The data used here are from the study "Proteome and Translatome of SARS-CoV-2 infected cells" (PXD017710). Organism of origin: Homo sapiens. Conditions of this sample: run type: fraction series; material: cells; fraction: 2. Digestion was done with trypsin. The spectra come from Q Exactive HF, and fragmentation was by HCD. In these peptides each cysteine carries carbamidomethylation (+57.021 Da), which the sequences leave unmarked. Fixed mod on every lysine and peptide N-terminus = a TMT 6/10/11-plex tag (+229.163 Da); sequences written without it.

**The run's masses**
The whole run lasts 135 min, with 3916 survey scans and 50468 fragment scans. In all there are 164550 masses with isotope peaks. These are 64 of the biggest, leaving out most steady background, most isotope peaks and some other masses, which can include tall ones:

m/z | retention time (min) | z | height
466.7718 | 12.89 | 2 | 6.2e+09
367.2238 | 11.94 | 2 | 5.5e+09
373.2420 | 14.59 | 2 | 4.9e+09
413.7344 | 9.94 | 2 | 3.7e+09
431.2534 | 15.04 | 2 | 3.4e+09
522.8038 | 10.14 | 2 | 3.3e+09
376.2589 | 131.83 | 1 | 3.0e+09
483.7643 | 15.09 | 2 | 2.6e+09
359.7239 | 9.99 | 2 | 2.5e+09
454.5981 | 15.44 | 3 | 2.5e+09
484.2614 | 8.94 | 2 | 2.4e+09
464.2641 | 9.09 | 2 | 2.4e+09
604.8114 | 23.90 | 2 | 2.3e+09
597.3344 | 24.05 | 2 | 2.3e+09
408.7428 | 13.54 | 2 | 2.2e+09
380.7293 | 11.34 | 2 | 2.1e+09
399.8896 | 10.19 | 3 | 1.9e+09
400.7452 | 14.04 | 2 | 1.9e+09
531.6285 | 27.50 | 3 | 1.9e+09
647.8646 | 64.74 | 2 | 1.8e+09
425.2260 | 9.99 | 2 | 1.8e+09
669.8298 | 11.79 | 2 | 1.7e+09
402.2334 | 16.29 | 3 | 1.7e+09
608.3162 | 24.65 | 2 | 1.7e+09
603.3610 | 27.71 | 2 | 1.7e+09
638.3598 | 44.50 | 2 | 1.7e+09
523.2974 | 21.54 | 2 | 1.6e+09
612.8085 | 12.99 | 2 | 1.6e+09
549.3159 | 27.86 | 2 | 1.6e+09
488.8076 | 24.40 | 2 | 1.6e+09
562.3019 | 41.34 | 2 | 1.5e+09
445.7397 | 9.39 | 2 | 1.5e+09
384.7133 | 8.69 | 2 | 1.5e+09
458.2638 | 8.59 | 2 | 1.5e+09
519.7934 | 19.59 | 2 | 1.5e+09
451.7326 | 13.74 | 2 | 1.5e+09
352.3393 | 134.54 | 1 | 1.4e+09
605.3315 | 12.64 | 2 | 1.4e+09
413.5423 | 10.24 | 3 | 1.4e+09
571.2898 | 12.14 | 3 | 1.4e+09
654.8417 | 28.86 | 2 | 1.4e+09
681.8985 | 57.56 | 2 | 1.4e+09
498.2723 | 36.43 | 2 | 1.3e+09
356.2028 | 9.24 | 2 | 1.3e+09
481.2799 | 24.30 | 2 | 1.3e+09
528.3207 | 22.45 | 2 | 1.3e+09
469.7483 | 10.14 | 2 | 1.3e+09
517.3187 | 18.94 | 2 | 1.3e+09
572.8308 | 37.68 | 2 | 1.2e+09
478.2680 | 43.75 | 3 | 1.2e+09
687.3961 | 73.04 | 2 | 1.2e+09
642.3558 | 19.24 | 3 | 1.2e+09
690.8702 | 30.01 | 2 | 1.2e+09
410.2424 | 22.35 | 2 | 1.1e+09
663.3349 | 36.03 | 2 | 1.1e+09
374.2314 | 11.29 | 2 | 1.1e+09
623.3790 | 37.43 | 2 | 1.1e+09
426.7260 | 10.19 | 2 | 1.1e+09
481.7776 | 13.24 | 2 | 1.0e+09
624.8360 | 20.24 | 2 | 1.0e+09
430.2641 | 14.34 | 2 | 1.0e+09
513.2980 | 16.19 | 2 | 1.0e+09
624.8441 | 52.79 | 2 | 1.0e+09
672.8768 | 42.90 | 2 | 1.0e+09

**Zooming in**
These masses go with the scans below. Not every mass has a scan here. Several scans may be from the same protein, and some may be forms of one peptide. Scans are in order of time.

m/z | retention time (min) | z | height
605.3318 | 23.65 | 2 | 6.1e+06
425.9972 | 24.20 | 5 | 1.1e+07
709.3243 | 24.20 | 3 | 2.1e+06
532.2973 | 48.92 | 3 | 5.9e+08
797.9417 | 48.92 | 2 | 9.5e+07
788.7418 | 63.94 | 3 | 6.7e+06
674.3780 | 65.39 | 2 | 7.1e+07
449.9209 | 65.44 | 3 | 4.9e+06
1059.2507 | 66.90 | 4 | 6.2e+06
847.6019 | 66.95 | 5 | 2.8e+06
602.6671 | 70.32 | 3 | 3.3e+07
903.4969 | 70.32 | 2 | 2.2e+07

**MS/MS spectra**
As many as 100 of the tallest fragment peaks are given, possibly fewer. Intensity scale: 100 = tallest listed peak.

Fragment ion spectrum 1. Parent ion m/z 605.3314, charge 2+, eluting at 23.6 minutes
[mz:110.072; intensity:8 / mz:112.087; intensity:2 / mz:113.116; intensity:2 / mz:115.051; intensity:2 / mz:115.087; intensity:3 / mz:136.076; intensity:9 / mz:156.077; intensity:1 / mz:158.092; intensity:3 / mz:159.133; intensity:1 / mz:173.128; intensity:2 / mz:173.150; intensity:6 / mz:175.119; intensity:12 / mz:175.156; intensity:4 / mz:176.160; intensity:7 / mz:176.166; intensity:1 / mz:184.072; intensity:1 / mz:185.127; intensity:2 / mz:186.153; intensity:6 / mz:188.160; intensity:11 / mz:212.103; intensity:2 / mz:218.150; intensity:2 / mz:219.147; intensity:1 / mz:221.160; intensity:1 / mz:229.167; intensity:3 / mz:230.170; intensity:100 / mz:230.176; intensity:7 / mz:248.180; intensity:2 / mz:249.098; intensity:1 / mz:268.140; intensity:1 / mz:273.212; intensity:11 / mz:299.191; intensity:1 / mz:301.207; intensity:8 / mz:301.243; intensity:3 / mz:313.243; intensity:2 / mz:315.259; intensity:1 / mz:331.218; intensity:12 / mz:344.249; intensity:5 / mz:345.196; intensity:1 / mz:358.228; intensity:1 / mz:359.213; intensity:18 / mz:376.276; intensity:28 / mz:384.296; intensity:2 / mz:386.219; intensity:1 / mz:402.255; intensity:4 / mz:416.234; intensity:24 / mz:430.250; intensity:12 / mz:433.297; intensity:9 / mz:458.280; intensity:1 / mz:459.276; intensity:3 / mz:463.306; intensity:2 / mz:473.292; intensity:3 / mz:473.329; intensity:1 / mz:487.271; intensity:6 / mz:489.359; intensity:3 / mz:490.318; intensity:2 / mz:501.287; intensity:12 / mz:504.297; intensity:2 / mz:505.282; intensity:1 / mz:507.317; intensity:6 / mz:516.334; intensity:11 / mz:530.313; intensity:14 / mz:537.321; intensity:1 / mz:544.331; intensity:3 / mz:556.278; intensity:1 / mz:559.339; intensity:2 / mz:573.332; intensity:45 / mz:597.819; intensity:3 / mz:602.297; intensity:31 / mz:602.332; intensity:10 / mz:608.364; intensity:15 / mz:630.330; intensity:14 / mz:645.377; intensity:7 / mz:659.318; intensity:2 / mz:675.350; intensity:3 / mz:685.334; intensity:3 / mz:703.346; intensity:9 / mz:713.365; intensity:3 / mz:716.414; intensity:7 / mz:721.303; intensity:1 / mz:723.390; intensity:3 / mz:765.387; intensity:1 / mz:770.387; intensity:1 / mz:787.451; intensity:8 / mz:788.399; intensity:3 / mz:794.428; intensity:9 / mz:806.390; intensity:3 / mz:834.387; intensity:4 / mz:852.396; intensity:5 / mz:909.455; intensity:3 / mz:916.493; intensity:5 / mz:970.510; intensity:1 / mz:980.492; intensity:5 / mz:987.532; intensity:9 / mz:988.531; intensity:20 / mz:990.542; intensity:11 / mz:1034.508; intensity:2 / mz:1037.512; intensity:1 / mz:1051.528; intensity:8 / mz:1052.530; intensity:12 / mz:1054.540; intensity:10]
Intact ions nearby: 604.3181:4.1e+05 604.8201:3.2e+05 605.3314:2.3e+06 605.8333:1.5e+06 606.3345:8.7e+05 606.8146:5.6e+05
Top hit: ADADTMK
ID confidence: 0.99
Protein: Matrix metalloproteinase-14 (MMP14, P50281)
Fragment annotation: whole tag (230.170); b4 (602.297); y1 (376.276); b2 (416.234); y3 (608.364); a1 (273.212); y5 (794.428); b5 (703.346); b1 (301.207); b3 (487.271); y2 (507.317); b6 (834.387); b5-H2O (685.334); y4 (723.390); a6 (806.390); a5 (675.350); y6 (909.455); a3 (459.276)

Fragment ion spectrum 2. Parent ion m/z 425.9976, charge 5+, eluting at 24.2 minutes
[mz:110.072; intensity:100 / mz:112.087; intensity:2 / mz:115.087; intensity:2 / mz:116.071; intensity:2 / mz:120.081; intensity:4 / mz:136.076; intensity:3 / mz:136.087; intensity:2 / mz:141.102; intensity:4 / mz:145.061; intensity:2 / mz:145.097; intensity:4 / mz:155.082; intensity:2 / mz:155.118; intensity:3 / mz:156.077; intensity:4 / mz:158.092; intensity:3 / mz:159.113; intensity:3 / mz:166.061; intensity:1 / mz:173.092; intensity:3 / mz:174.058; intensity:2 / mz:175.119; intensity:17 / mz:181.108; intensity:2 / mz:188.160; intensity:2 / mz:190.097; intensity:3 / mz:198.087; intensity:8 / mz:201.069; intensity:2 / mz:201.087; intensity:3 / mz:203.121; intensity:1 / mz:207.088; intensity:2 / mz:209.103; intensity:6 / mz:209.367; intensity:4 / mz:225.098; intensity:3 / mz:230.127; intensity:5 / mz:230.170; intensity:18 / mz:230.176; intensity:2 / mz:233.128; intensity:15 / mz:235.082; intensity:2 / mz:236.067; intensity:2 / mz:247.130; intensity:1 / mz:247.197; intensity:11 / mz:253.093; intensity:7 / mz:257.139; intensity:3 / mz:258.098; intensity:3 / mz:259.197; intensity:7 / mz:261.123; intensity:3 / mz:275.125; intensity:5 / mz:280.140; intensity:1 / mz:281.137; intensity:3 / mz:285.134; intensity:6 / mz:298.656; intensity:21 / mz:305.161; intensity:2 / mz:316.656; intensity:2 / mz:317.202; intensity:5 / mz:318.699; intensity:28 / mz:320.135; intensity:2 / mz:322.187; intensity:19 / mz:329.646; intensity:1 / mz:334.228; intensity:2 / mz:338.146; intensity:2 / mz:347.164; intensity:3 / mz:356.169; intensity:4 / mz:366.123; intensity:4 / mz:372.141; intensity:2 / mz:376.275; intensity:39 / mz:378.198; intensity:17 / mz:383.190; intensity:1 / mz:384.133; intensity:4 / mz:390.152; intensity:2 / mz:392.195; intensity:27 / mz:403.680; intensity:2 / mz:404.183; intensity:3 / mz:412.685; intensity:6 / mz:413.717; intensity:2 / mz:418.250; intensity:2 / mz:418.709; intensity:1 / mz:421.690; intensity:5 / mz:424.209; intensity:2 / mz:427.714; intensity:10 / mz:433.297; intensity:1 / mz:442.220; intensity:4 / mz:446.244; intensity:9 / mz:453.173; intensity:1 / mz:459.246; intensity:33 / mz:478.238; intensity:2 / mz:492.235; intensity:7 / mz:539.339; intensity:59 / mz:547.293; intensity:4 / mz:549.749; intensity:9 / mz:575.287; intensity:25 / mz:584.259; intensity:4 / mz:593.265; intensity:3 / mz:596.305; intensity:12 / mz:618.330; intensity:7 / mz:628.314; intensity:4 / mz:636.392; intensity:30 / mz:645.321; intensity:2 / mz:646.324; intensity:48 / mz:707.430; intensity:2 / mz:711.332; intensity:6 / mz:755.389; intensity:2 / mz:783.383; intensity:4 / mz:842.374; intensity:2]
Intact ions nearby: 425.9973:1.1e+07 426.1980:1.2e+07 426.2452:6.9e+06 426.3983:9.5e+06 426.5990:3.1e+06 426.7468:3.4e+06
Top hit: SEEAHAEDSVMDHHFR
ID confidence: 0.99
Protein: SERPINE1 mRNA-binding protein 1 (SERBP1, Q8NC51)
Fragment annotation: immonium H (110.072); b4 (646.324); y3 (459.246); b5 2+ (392.195); b3 (575.287); y4 2+ (298.656); y2 (322.187); whole tag (230.170); y1 (175.119); y4 (596.305); b6 2+ (427.714); b2 (446.244); b8 2+ (549.749); b7 2+ (492.235); int DH (253.093); a4 (618.330); y5 (711.332); y6-H2O 2+ (412.685); int AH (209.103); int HF (285.134); y6 2+ (421.690); int HH (275.125); y3 2+ (230.127); b1 (317.202); a3 (547.293); b5 (783.383); y5 2+ (356.169); immonium F (120.081); b4-H2O (628.314); y3-NH3 (442.220); b9-H2O 2+ (584.259); int MDH (384.133); int EA (201.087); b9 2+ (593.265); int DH-CO (225.098); y1-NH3 (158.092); y5-H2O 2+ (347.164); int HF-CO (257.139); int EA-CO (173.092); int AH-CO (181.108); a2 (418.250); int EAH-H2O (320.135); y2-NH3 (305.161); immonium R-NH3 (112.087); a5 (755.389); y6 (842.374); int EAH (338.146); int DHH (390.152); int HAED (453.173); b5-H2O 2+ (383.190); int AHA (280.140); b6-H2O 2+ (418.709); int HH-CO (247.130)

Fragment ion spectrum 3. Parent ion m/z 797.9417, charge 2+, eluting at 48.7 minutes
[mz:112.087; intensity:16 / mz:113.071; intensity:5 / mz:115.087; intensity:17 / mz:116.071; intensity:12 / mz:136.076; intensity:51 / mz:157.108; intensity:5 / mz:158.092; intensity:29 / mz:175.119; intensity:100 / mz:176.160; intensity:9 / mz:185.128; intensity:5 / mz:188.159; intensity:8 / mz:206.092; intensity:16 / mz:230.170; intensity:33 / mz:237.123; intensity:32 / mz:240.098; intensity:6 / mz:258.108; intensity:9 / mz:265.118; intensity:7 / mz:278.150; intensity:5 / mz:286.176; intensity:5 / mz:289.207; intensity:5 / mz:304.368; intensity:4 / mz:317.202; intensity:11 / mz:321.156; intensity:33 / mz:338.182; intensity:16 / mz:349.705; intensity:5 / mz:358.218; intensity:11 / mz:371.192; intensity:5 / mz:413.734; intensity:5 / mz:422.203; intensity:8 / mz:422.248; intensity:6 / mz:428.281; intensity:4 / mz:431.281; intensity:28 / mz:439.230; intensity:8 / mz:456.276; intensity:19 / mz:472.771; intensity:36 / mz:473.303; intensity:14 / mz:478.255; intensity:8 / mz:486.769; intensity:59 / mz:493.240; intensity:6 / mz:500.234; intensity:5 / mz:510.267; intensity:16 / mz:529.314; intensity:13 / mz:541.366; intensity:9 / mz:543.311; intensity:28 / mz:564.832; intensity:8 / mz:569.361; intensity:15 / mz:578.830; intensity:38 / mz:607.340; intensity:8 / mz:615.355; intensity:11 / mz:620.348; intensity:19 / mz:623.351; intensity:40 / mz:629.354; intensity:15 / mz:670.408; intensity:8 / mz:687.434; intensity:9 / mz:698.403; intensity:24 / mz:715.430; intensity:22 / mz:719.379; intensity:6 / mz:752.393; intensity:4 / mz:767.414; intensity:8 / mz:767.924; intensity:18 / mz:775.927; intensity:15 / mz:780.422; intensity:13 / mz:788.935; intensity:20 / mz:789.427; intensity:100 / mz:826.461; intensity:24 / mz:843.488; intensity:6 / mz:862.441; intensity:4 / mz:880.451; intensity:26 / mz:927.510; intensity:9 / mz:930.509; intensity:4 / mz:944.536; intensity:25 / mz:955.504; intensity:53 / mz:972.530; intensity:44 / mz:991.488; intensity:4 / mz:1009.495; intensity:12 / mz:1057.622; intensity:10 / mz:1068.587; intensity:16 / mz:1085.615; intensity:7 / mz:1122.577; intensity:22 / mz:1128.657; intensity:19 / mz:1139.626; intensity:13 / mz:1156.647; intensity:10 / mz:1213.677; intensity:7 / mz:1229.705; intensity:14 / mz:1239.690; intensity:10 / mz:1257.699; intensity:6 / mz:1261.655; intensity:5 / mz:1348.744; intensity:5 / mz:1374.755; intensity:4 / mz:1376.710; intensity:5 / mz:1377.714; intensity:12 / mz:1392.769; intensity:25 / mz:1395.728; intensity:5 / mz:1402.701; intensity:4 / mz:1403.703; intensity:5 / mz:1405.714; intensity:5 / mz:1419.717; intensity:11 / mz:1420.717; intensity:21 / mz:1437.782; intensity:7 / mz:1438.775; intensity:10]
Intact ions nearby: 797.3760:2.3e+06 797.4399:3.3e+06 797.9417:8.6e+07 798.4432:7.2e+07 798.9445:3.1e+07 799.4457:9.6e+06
Top hit: SRLEQEIATYR
ID confidence: 0.99
Protein: Keratin, type I cytoskeletal 19 (KRT19, P08727) (or a close relative)
Fragment annotation: parent-NH3 2+ (789.427); y1 (175.119); b6 2+ (486.769); b6-NH3 (955.504); immonium Y (136.076); b6 (972.530); y5 (623.351); b8 2+ (578.830); y2-NH3 (321.156); whole tag (230.170); int TY-CO (237.123); y1-NH3 (158.092); b7 2+ (543.311); y7 (880.451); a6 (944.536); b5-NH3 (826.461); b4-NH3 (698.403); y9 (1122.577); b4 (715.430); parent-H2O 2+ (788.935); b2-NH3 (456.276); a8 (1128.657); b9-H2O 2+ (620.348); y4 (510.267); immonium R-NH3 (112.087); y2 (338.182); b7-NH3 (1068.587); b9 2+ (629.354); b3-NH3 (569.361); a9 (1229.705); b2 (473.303); b8-NH3 (1139.626); y8 (1009.495); b1 (317.202); b9-H2O (1239.690); b8 (1156.647); a7 (1057.622); int EQ (258.108); a4 (687.434); y3-NH3 (422.203); b6-NH3 2+ (478.255); y3 (439.230); b7 (1085.615); int TY (265.118); y4-NH3 (493.240); b5 (843.488); b9 (1257.699); int EQ-H2O (240.098); b5 2+ (422.248); b5-NH3 2+ (413.734); int LEQE (500.234); y10-NH3 (1261.655); y1-H2O (157.108); int IAT (286.176); int LEQ (371.192); int IA (185.128); a1 (289.207); y8-H2O (991.488); y7-H2O (862.441); y6 (752.393)

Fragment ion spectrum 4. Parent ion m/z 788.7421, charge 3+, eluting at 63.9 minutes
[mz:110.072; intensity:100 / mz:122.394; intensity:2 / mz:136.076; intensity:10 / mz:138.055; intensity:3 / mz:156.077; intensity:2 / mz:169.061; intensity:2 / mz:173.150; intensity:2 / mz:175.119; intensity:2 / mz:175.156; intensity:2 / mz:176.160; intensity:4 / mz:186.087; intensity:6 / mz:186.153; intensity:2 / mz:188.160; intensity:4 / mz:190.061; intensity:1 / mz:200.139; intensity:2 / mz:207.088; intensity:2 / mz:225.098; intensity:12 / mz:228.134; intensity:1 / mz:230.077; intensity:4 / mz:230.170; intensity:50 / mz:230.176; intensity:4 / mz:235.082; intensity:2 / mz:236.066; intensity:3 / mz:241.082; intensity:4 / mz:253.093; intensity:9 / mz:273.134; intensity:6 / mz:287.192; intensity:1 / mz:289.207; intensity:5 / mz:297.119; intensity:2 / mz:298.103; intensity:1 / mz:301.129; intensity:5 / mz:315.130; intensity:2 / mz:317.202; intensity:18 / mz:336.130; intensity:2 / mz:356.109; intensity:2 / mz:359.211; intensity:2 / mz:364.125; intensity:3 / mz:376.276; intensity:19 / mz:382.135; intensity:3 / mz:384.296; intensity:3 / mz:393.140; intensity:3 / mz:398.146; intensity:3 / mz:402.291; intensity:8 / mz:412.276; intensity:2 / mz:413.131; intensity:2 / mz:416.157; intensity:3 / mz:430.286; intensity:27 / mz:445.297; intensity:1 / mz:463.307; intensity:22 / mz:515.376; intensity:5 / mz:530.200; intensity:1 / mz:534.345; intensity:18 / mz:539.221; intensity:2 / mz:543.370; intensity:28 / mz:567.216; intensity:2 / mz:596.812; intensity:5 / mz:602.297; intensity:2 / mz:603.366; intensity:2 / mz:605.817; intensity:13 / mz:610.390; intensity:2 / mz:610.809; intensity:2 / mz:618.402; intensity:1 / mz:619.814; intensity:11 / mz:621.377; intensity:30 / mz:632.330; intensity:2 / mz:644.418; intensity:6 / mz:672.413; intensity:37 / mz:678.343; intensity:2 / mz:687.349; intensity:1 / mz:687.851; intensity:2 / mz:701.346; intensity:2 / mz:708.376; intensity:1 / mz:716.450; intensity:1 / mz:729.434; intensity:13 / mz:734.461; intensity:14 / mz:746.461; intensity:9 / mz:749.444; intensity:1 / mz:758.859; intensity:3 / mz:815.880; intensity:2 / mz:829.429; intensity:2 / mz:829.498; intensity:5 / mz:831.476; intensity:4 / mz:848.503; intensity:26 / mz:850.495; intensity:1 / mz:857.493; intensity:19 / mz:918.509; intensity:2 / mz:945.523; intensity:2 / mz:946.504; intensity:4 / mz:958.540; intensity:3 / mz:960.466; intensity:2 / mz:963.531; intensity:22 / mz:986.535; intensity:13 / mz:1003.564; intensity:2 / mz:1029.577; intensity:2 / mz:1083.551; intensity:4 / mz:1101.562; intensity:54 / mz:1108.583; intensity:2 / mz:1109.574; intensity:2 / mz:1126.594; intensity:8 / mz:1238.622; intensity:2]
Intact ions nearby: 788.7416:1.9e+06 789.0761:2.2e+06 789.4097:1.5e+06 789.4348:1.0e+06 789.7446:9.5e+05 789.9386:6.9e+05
Top hit: SLLEGQEDHYN[+0.9840]NLSASK
ID confidence: 0.98
Protein: Keratin, type I cytoskeletal 19 (KRT19, P08727) (or a close relative)
Fragment annotation: immonium H (110.072); b8 (1101.562); whole tag (230.170); b4 (672.413); y4 (621.377); b3 (543.370); b2 (430.286); y6 (848.503); y2 (463.307); y7 (963.531); b6 (857.493); y1 (376.276); b1 (317.202); y3 (534.345); y5 (734.461); b5 (729.434); b7 (986.535); int DH-CO (225.098); b9 2+ (619.814); immonium Y (136.076); int DH (253.093); a2 (402.291); y8 (1126.594); int GQ (186.087); int HY-CO (273.134); a4 (644.418); a6 (829.498); a1 (289.207); int HY (301.129); a3 (515.376); y7-NH3 (946.504); b8-H2O (1083.551); int N[+0.9840]N (230.077); y6-NH3 (831.476); int EDH-H2O (364.125); int EDH (382.135); int DHY (416.157); b11 2+ (758.859); a7 (958.540); int YN[+0.9840]N (393.140); y4-H2O (603.366); int EGQ-H2O (297.119); b2-H2O (412.276); y7-H2O (945.523); b12 2+ (815.880); b10 2+ (701.346); y8-NH3 (1109.574); int EGQ (315.130); b9-H2O 2+ (610.809); int NL-CO (200.139); b9 (1238.622); y9 2+ (632.330); y8-H2O (1108.583); int NL (228.134); y5-H2O (716.450); y2-H2O (445.297); int HYN[+0.9840]N (530.200)

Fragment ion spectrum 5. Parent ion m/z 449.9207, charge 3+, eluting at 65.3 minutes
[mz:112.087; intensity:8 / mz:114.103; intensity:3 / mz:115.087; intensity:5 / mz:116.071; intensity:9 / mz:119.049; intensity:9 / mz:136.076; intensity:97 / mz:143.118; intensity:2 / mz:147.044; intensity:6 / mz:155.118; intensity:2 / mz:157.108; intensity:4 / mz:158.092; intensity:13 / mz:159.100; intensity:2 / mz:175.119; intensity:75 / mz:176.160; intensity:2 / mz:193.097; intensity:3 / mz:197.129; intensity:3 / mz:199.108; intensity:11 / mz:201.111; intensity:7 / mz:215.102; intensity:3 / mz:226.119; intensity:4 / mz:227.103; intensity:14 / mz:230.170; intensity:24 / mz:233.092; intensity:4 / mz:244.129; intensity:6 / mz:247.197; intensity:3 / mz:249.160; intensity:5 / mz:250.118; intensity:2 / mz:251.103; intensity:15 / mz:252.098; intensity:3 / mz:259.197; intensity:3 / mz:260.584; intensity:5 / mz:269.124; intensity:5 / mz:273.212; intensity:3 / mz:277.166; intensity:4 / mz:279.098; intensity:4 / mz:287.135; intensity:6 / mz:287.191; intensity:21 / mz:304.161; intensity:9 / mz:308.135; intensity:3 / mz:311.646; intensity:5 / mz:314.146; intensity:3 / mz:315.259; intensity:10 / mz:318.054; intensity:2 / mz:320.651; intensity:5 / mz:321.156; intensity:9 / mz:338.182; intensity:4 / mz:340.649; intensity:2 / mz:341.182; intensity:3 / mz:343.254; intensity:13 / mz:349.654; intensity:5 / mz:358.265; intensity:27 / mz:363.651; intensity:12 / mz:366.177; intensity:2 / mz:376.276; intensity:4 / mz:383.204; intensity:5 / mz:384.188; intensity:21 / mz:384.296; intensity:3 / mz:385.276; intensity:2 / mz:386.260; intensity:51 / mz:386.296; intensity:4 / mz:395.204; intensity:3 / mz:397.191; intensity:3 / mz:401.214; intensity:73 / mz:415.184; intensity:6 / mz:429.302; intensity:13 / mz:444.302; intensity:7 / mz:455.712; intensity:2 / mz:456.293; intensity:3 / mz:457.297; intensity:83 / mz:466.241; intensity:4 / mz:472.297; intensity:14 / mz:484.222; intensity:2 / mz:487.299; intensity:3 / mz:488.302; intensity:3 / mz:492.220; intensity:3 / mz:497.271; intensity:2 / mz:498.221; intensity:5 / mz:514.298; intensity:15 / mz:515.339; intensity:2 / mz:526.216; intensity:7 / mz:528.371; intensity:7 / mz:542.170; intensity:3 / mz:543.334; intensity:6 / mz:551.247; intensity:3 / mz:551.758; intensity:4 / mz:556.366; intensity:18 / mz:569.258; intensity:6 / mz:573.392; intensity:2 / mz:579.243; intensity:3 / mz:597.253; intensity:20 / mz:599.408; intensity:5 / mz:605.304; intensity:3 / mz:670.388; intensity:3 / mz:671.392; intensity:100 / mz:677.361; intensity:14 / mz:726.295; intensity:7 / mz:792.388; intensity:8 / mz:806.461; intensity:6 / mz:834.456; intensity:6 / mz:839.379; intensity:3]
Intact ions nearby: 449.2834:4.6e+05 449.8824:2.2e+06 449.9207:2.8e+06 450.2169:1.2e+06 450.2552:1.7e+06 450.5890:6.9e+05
Top hit: GVAVDYLPER
ID confidence: 0.99
Protein: Prolyl 4-hydroxylase subunit alpha-1 (P4HA1, P13674)
Fragment annotation: b5 (671.392); immonium Y (136.076); b3 (457.297); y1 (175.119); y3 (401.214); b2 (386.260); a2 (358.265); whole tag (230.170); b1 (287.191); y3-NH3 (384.188); b4 (556.366); int DY-CO (251.103); y4 (514.298); y5 (677.361); int PE (227.103); a3 (429.302); y1-NH3 (158.092); int PE-CO (199.108); y2 (304.161); y6 (792.388); immonium R-NH3 (112.087); y3 2+ (201.111); a4 (528.371); b6 (834.456); a6 (806.461); y2-NH3 (287.135); y3-H2O (383.204); y1-H2O (157.108); int DY (279.098); a1 (259.197); int VD (215.102); y4-NH3 (497.271)

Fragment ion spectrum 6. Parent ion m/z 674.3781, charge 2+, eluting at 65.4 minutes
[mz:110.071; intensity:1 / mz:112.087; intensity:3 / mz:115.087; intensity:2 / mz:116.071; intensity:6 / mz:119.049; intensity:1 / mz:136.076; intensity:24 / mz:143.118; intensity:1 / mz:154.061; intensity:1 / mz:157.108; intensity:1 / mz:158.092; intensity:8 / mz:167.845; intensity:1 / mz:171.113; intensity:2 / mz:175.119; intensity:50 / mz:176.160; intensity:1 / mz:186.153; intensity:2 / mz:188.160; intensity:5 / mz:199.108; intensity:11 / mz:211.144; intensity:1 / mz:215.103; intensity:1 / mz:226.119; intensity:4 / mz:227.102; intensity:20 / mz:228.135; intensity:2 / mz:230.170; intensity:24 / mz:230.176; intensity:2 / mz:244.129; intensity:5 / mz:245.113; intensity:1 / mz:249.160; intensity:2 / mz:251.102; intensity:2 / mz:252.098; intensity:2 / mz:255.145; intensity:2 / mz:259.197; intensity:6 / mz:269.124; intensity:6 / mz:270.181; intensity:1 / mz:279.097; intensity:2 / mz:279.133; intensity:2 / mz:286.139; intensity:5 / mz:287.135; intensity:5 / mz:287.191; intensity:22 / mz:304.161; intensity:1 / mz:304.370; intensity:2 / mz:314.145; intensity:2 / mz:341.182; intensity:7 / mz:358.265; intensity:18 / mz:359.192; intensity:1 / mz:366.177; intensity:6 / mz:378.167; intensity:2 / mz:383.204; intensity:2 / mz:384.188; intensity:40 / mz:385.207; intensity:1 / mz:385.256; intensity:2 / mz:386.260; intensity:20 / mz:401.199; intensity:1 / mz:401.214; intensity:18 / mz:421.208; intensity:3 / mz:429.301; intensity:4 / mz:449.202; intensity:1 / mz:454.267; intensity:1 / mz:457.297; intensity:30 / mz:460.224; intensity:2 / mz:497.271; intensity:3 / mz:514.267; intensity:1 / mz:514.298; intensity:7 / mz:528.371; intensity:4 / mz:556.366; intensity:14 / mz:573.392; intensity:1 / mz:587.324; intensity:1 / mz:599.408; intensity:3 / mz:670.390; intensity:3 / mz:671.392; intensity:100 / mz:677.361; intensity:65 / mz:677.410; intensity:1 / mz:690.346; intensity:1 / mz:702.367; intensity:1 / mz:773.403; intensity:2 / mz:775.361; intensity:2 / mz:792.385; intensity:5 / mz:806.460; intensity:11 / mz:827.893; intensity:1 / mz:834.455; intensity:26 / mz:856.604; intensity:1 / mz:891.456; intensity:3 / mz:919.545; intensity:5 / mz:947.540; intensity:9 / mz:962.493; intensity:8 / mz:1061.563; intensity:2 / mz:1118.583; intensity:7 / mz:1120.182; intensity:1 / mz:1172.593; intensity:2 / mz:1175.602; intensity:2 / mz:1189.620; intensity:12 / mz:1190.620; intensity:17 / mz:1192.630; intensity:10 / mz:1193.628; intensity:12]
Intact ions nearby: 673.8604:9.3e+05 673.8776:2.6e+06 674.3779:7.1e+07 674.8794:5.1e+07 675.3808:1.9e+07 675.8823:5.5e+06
Same neutral mass as scan 5, in a different charge state and at about the same time. The peaks in common include that scan's b5, b6, y1, y2, y3, y4, y5 and y6.
Top hit: GVAVDYLPER
ID confidence: 0.99
Protein: Prolyl 4-hydroxylase subunit alpha-1 (P4HA1, P13674)
Fragment annotation: b5 (671.392); y5 (677.361); y1 (175.119); y3-NH3 (384.188); b3 (457.297); b6 (834.455); immonium Y (136.076); whole tag (230.170); b1 (287.191); int PE (227.102); b2 (386.260); a2 (358.265); y3 (401.214); b4 (556.366); a6 (806.460); int PE-CO (199.108); b7 (947.540); y8 (962.493); y1-NH3 (158.092); y4 (514.298); a1 (259.197); y2-NH3 (287.135); y6 (792.385); a7 (919.545); int AVD (286.139); a4 (528.371); a3 (429.301); y7 (891.456); y4-NH3 (497.271); immonium R-NH3 (112.087); y9 (1061.563); int DY-CO (251.102); y6-NH3 (775.361); int DY (279.097); int VA (171.113); y3-H2O (383.204); int VDY (378.167); int VD (215.103); y2 (304.161); int VAV (270.181); int VAVD (385.207); int AVDY (449.202); int LP (211.144); y1-H2O (157.108); int VA-CO (143.118)

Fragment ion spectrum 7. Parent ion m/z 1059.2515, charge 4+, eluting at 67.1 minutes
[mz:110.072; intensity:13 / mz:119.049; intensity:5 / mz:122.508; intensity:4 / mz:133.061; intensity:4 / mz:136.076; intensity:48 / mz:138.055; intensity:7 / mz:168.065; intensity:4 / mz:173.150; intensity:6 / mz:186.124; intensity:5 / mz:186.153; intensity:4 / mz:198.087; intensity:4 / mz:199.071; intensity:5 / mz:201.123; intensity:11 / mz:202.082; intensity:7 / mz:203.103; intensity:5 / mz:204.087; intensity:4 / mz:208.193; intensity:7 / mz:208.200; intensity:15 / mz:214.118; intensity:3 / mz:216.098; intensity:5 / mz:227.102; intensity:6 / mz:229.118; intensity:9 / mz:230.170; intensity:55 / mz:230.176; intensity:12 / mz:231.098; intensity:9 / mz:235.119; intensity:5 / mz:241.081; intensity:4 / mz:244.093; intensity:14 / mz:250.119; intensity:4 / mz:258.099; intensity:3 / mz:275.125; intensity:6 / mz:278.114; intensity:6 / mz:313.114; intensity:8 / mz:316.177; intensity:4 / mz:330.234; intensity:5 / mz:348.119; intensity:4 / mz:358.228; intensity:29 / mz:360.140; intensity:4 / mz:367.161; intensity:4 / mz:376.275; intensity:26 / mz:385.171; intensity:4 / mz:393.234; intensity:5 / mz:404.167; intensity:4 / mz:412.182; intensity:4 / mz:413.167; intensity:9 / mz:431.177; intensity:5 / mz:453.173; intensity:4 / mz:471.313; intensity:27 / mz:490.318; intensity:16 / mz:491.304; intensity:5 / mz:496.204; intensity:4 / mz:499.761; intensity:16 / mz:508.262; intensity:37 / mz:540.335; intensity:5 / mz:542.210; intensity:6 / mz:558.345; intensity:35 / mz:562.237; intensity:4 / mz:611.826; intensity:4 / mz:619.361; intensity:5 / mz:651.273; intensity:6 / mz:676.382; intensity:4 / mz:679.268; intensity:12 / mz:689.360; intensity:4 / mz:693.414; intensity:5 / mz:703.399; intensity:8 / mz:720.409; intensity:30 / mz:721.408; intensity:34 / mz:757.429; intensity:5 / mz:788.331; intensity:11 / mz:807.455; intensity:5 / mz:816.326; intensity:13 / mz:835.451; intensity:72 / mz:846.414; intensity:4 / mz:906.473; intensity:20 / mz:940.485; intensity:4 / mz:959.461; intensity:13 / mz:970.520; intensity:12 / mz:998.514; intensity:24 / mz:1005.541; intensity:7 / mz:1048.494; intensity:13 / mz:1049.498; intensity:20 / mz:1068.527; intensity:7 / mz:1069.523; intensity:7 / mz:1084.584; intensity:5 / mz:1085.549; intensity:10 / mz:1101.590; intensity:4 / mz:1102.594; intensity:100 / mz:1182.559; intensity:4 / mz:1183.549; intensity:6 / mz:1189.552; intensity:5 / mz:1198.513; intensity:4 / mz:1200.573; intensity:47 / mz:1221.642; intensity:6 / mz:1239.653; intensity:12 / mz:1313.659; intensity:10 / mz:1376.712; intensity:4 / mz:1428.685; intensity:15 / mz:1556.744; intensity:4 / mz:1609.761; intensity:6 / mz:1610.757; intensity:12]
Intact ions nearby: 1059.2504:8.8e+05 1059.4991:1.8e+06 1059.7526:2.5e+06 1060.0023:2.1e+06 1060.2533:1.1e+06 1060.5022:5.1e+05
Top hit: QISYNYSDLDQSNVTEETPEGEEHHPVADTENK
ID confidence: 0.99
Protein: SERPINE1 mRNA-binding protein 1 (SERBP1, Q8NC51)
Fragment annotation: y8 (1102.594); b5 (835.451); whole tag (230.170); immonium Y (136.076); b8 (1200.573); b3 (558.345); b4 (721.408); y4 (720.409); b1 (358.228); b2 (471.313); y1 (376.275); b6 (998.514); y6 (906.473); y2 (490.318); b10 (1428.685); int DQ (244.093); y15 2+ (959.461); immonium H (110.072); y9 (1239.653); a6 (970.520); int PEGEEH (679.268); int IS (201.123); b7 (1085.549); b9 (1313.659); int DL (229.118); int TE (231.098); int PEGE (413.167); b4-H2O (703.399); b7-NH3 iso1 (1069.523); int SN (202.082); y7 (1005.541); b7-NH3 (1068.527); int HH (275.125); int PE (227.102); int YN (278.114); y9-H2O (1221.642); int PEGEE (542.210); b8-NH3 (1183.549); y19 2+ (1189.552); int NV-CO (186.124); b3-H2O (540.335); a5 (807.455); int HP (235.119); int SDLD (431.177); a4 (693.414); int QS (216.098); y8-H2O (1084.584); a1 (330.234); int TE-CO (203.103); y3 (619.361); int TEE (360.140); int QS-H2O (198.087); b11 (1556.744); int YN-CO (250.119); y10 (1376.712); int TPEG (385.171); int GEEH (453.173); int EHH (404.167); b8-H2O (1182.559); y13 2+ (846.414); int NV (214.118)

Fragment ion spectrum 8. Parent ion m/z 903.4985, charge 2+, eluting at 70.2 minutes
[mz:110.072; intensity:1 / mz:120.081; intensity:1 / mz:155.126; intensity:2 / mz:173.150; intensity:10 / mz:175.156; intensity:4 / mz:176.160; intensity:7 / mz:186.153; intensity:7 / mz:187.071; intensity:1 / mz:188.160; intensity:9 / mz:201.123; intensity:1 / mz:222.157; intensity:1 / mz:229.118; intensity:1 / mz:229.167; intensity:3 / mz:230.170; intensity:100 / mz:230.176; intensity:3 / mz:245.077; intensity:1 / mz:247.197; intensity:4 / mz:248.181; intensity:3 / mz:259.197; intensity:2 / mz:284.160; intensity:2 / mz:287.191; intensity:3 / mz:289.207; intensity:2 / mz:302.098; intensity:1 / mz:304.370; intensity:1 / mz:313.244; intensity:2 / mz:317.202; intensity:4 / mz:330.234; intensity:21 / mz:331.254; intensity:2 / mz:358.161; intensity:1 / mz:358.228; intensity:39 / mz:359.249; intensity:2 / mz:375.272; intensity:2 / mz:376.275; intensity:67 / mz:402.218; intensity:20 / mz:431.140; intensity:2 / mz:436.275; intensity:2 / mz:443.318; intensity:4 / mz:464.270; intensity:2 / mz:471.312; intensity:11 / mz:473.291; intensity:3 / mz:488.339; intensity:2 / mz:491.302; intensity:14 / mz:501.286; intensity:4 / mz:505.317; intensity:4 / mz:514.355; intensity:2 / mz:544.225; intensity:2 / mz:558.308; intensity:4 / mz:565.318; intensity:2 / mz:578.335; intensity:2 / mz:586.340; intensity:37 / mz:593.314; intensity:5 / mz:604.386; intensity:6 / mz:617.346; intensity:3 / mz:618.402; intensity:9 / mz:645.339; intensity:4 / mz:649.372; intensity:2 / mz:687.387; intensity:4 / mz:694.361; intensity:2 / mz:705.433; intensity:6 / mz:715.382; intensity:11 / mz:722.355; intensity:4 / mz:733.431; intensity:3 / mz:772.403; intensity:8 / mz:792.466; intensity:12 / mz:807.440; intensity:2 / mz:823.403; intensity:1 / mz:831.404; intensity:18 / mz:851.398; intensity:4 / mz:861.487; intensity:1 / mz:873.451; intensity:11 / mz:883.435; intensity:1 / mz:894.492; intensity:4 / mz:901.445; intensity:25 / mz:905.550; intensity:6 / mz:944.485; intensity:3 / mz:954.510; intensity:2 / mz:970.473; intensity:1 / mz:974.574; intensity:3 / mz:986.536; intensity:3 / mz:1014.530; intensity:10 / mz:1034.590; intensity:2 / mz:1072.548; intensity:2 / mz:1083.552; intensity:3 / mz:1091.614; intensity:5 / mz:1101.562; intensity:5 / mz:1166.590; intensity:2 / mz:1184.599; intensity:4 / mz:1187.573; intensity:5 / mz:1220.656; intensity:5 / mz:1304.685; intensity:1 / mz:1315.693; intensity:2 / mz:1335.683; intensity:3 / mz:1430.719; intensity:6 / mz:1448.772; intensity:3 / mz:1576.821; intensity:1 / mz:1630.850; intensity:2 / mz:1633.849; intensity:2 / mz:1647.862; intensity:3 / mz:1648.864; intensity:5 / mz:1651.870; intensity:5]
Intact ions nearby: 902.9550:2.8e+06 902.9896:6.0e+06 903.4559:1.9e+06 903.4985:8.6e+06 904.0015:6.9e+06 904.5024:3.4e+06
Top hit: QLDEGEISTIDK
ID confidence: 0.99
Protein: Prolyl 4-hydroxylase subunit alpha-1 (P4HA1, P13674)
Fragment annotation: whole tag (230.170); y1 (376.275); b1 (358.228); b3 (586.340); b6 (901.445); a1 (330.234); y2 (491.302); y5 (792.466); b2 (471.312); b4 (715.382); a6 (873.451); b7 (1014.530); b5 (772.403); b11 (1430.719); y6 (905.550); y4 (705.433); y3 (604.386); b8 (1101.562); y8 (1091.614); y9 (1220.656); b9-H2O (1184.599); a2 (443.318); a4 (687.387); parent-H2O 2+ (894.492); y10 (1335.683); b8-H2O (1083.552); y11 (1448.772); y2-H2O (473.291); a7 (986.536); y1-NH3 (359.249); int DEGE (431.140); b10 (1315.693); y7 (1034.590); int LD (229.118); b6-H2O (883.435); int DE (245.077); int DEG (302.098); int EG (187.071); int IS (201.123); int LDE (358.161)
Probable co-eluting peptide: GDVGSADIQDLEK/2 at m/z 902.99, with b2 (402.218); b3 (501.286); y2 (505.317); b4 (558.308); y3 (618.402); b5 (645.339); y4 (733.431); b7 (831.404); y5 (861.487); b8 (944.485); y6 (974.574); b9 (1072.548); b10 (1187.573); y10 (1304.685)

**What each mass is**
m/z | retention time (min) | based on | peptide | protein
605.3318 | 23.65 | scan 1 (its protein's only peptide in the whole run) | ADADTMK | MMP14 (rests on one peptide)
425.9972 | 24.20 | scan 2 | SEEAHAEDSVMDHHFR | SERBP1
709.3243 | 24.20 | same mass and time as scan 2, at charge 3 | SEEAHAEDSVMDHHFR | SERBP1
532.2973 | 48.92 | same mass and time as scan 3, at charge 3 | SRLEQEIATYR | KRT19 (or a close relative)
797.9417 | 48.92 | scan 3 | SRLEQEIATYR | KRT19 (or a close relative)
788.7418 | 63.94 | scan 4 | SLLEGQEDHYN[+0.9840]NLSASK | KRT19 (or a close relative)
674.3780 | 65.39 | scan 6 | GVAVDYLPER | P4HA1
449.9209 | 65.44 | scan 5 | GVAVDYLPER | P4HA1
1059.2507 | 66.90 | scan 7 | QISYNYSDLDQSNVTEETPEGEEHHPVADTENK | SERBP1
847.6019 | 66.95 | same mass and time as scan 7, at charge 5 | QISYNYSDLDQSNVTEETPEGEEHHPVADTENK | SERBP1
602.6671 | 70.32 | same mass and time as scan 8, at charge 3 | QLDEGEISTIDK | P4HA1
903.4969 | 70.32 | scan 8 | QLDEGEISTIDK | P4HA1

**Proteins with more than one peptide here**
- Scans 2 and 7: 2 peptides of SERPINE1 mRNA-binding protein 1 (SERBP1, Q8NC51). These scans cover residues 241-273 and 330-345 of its 408 residues.
- Scans 3 and 4: 2 peptides of Keratin, type I cytoskeletal 19 (KRT19, P08727). These scans cover residues 371-398 of its 400 residues.
- Scans 5, 6 and 8: 2 peptides of Prolyl 4-hydroxylase subunit alpha-1 (P4HA1, P13674). These scans cover residues 193-204 and 277-286 of its 534 residues.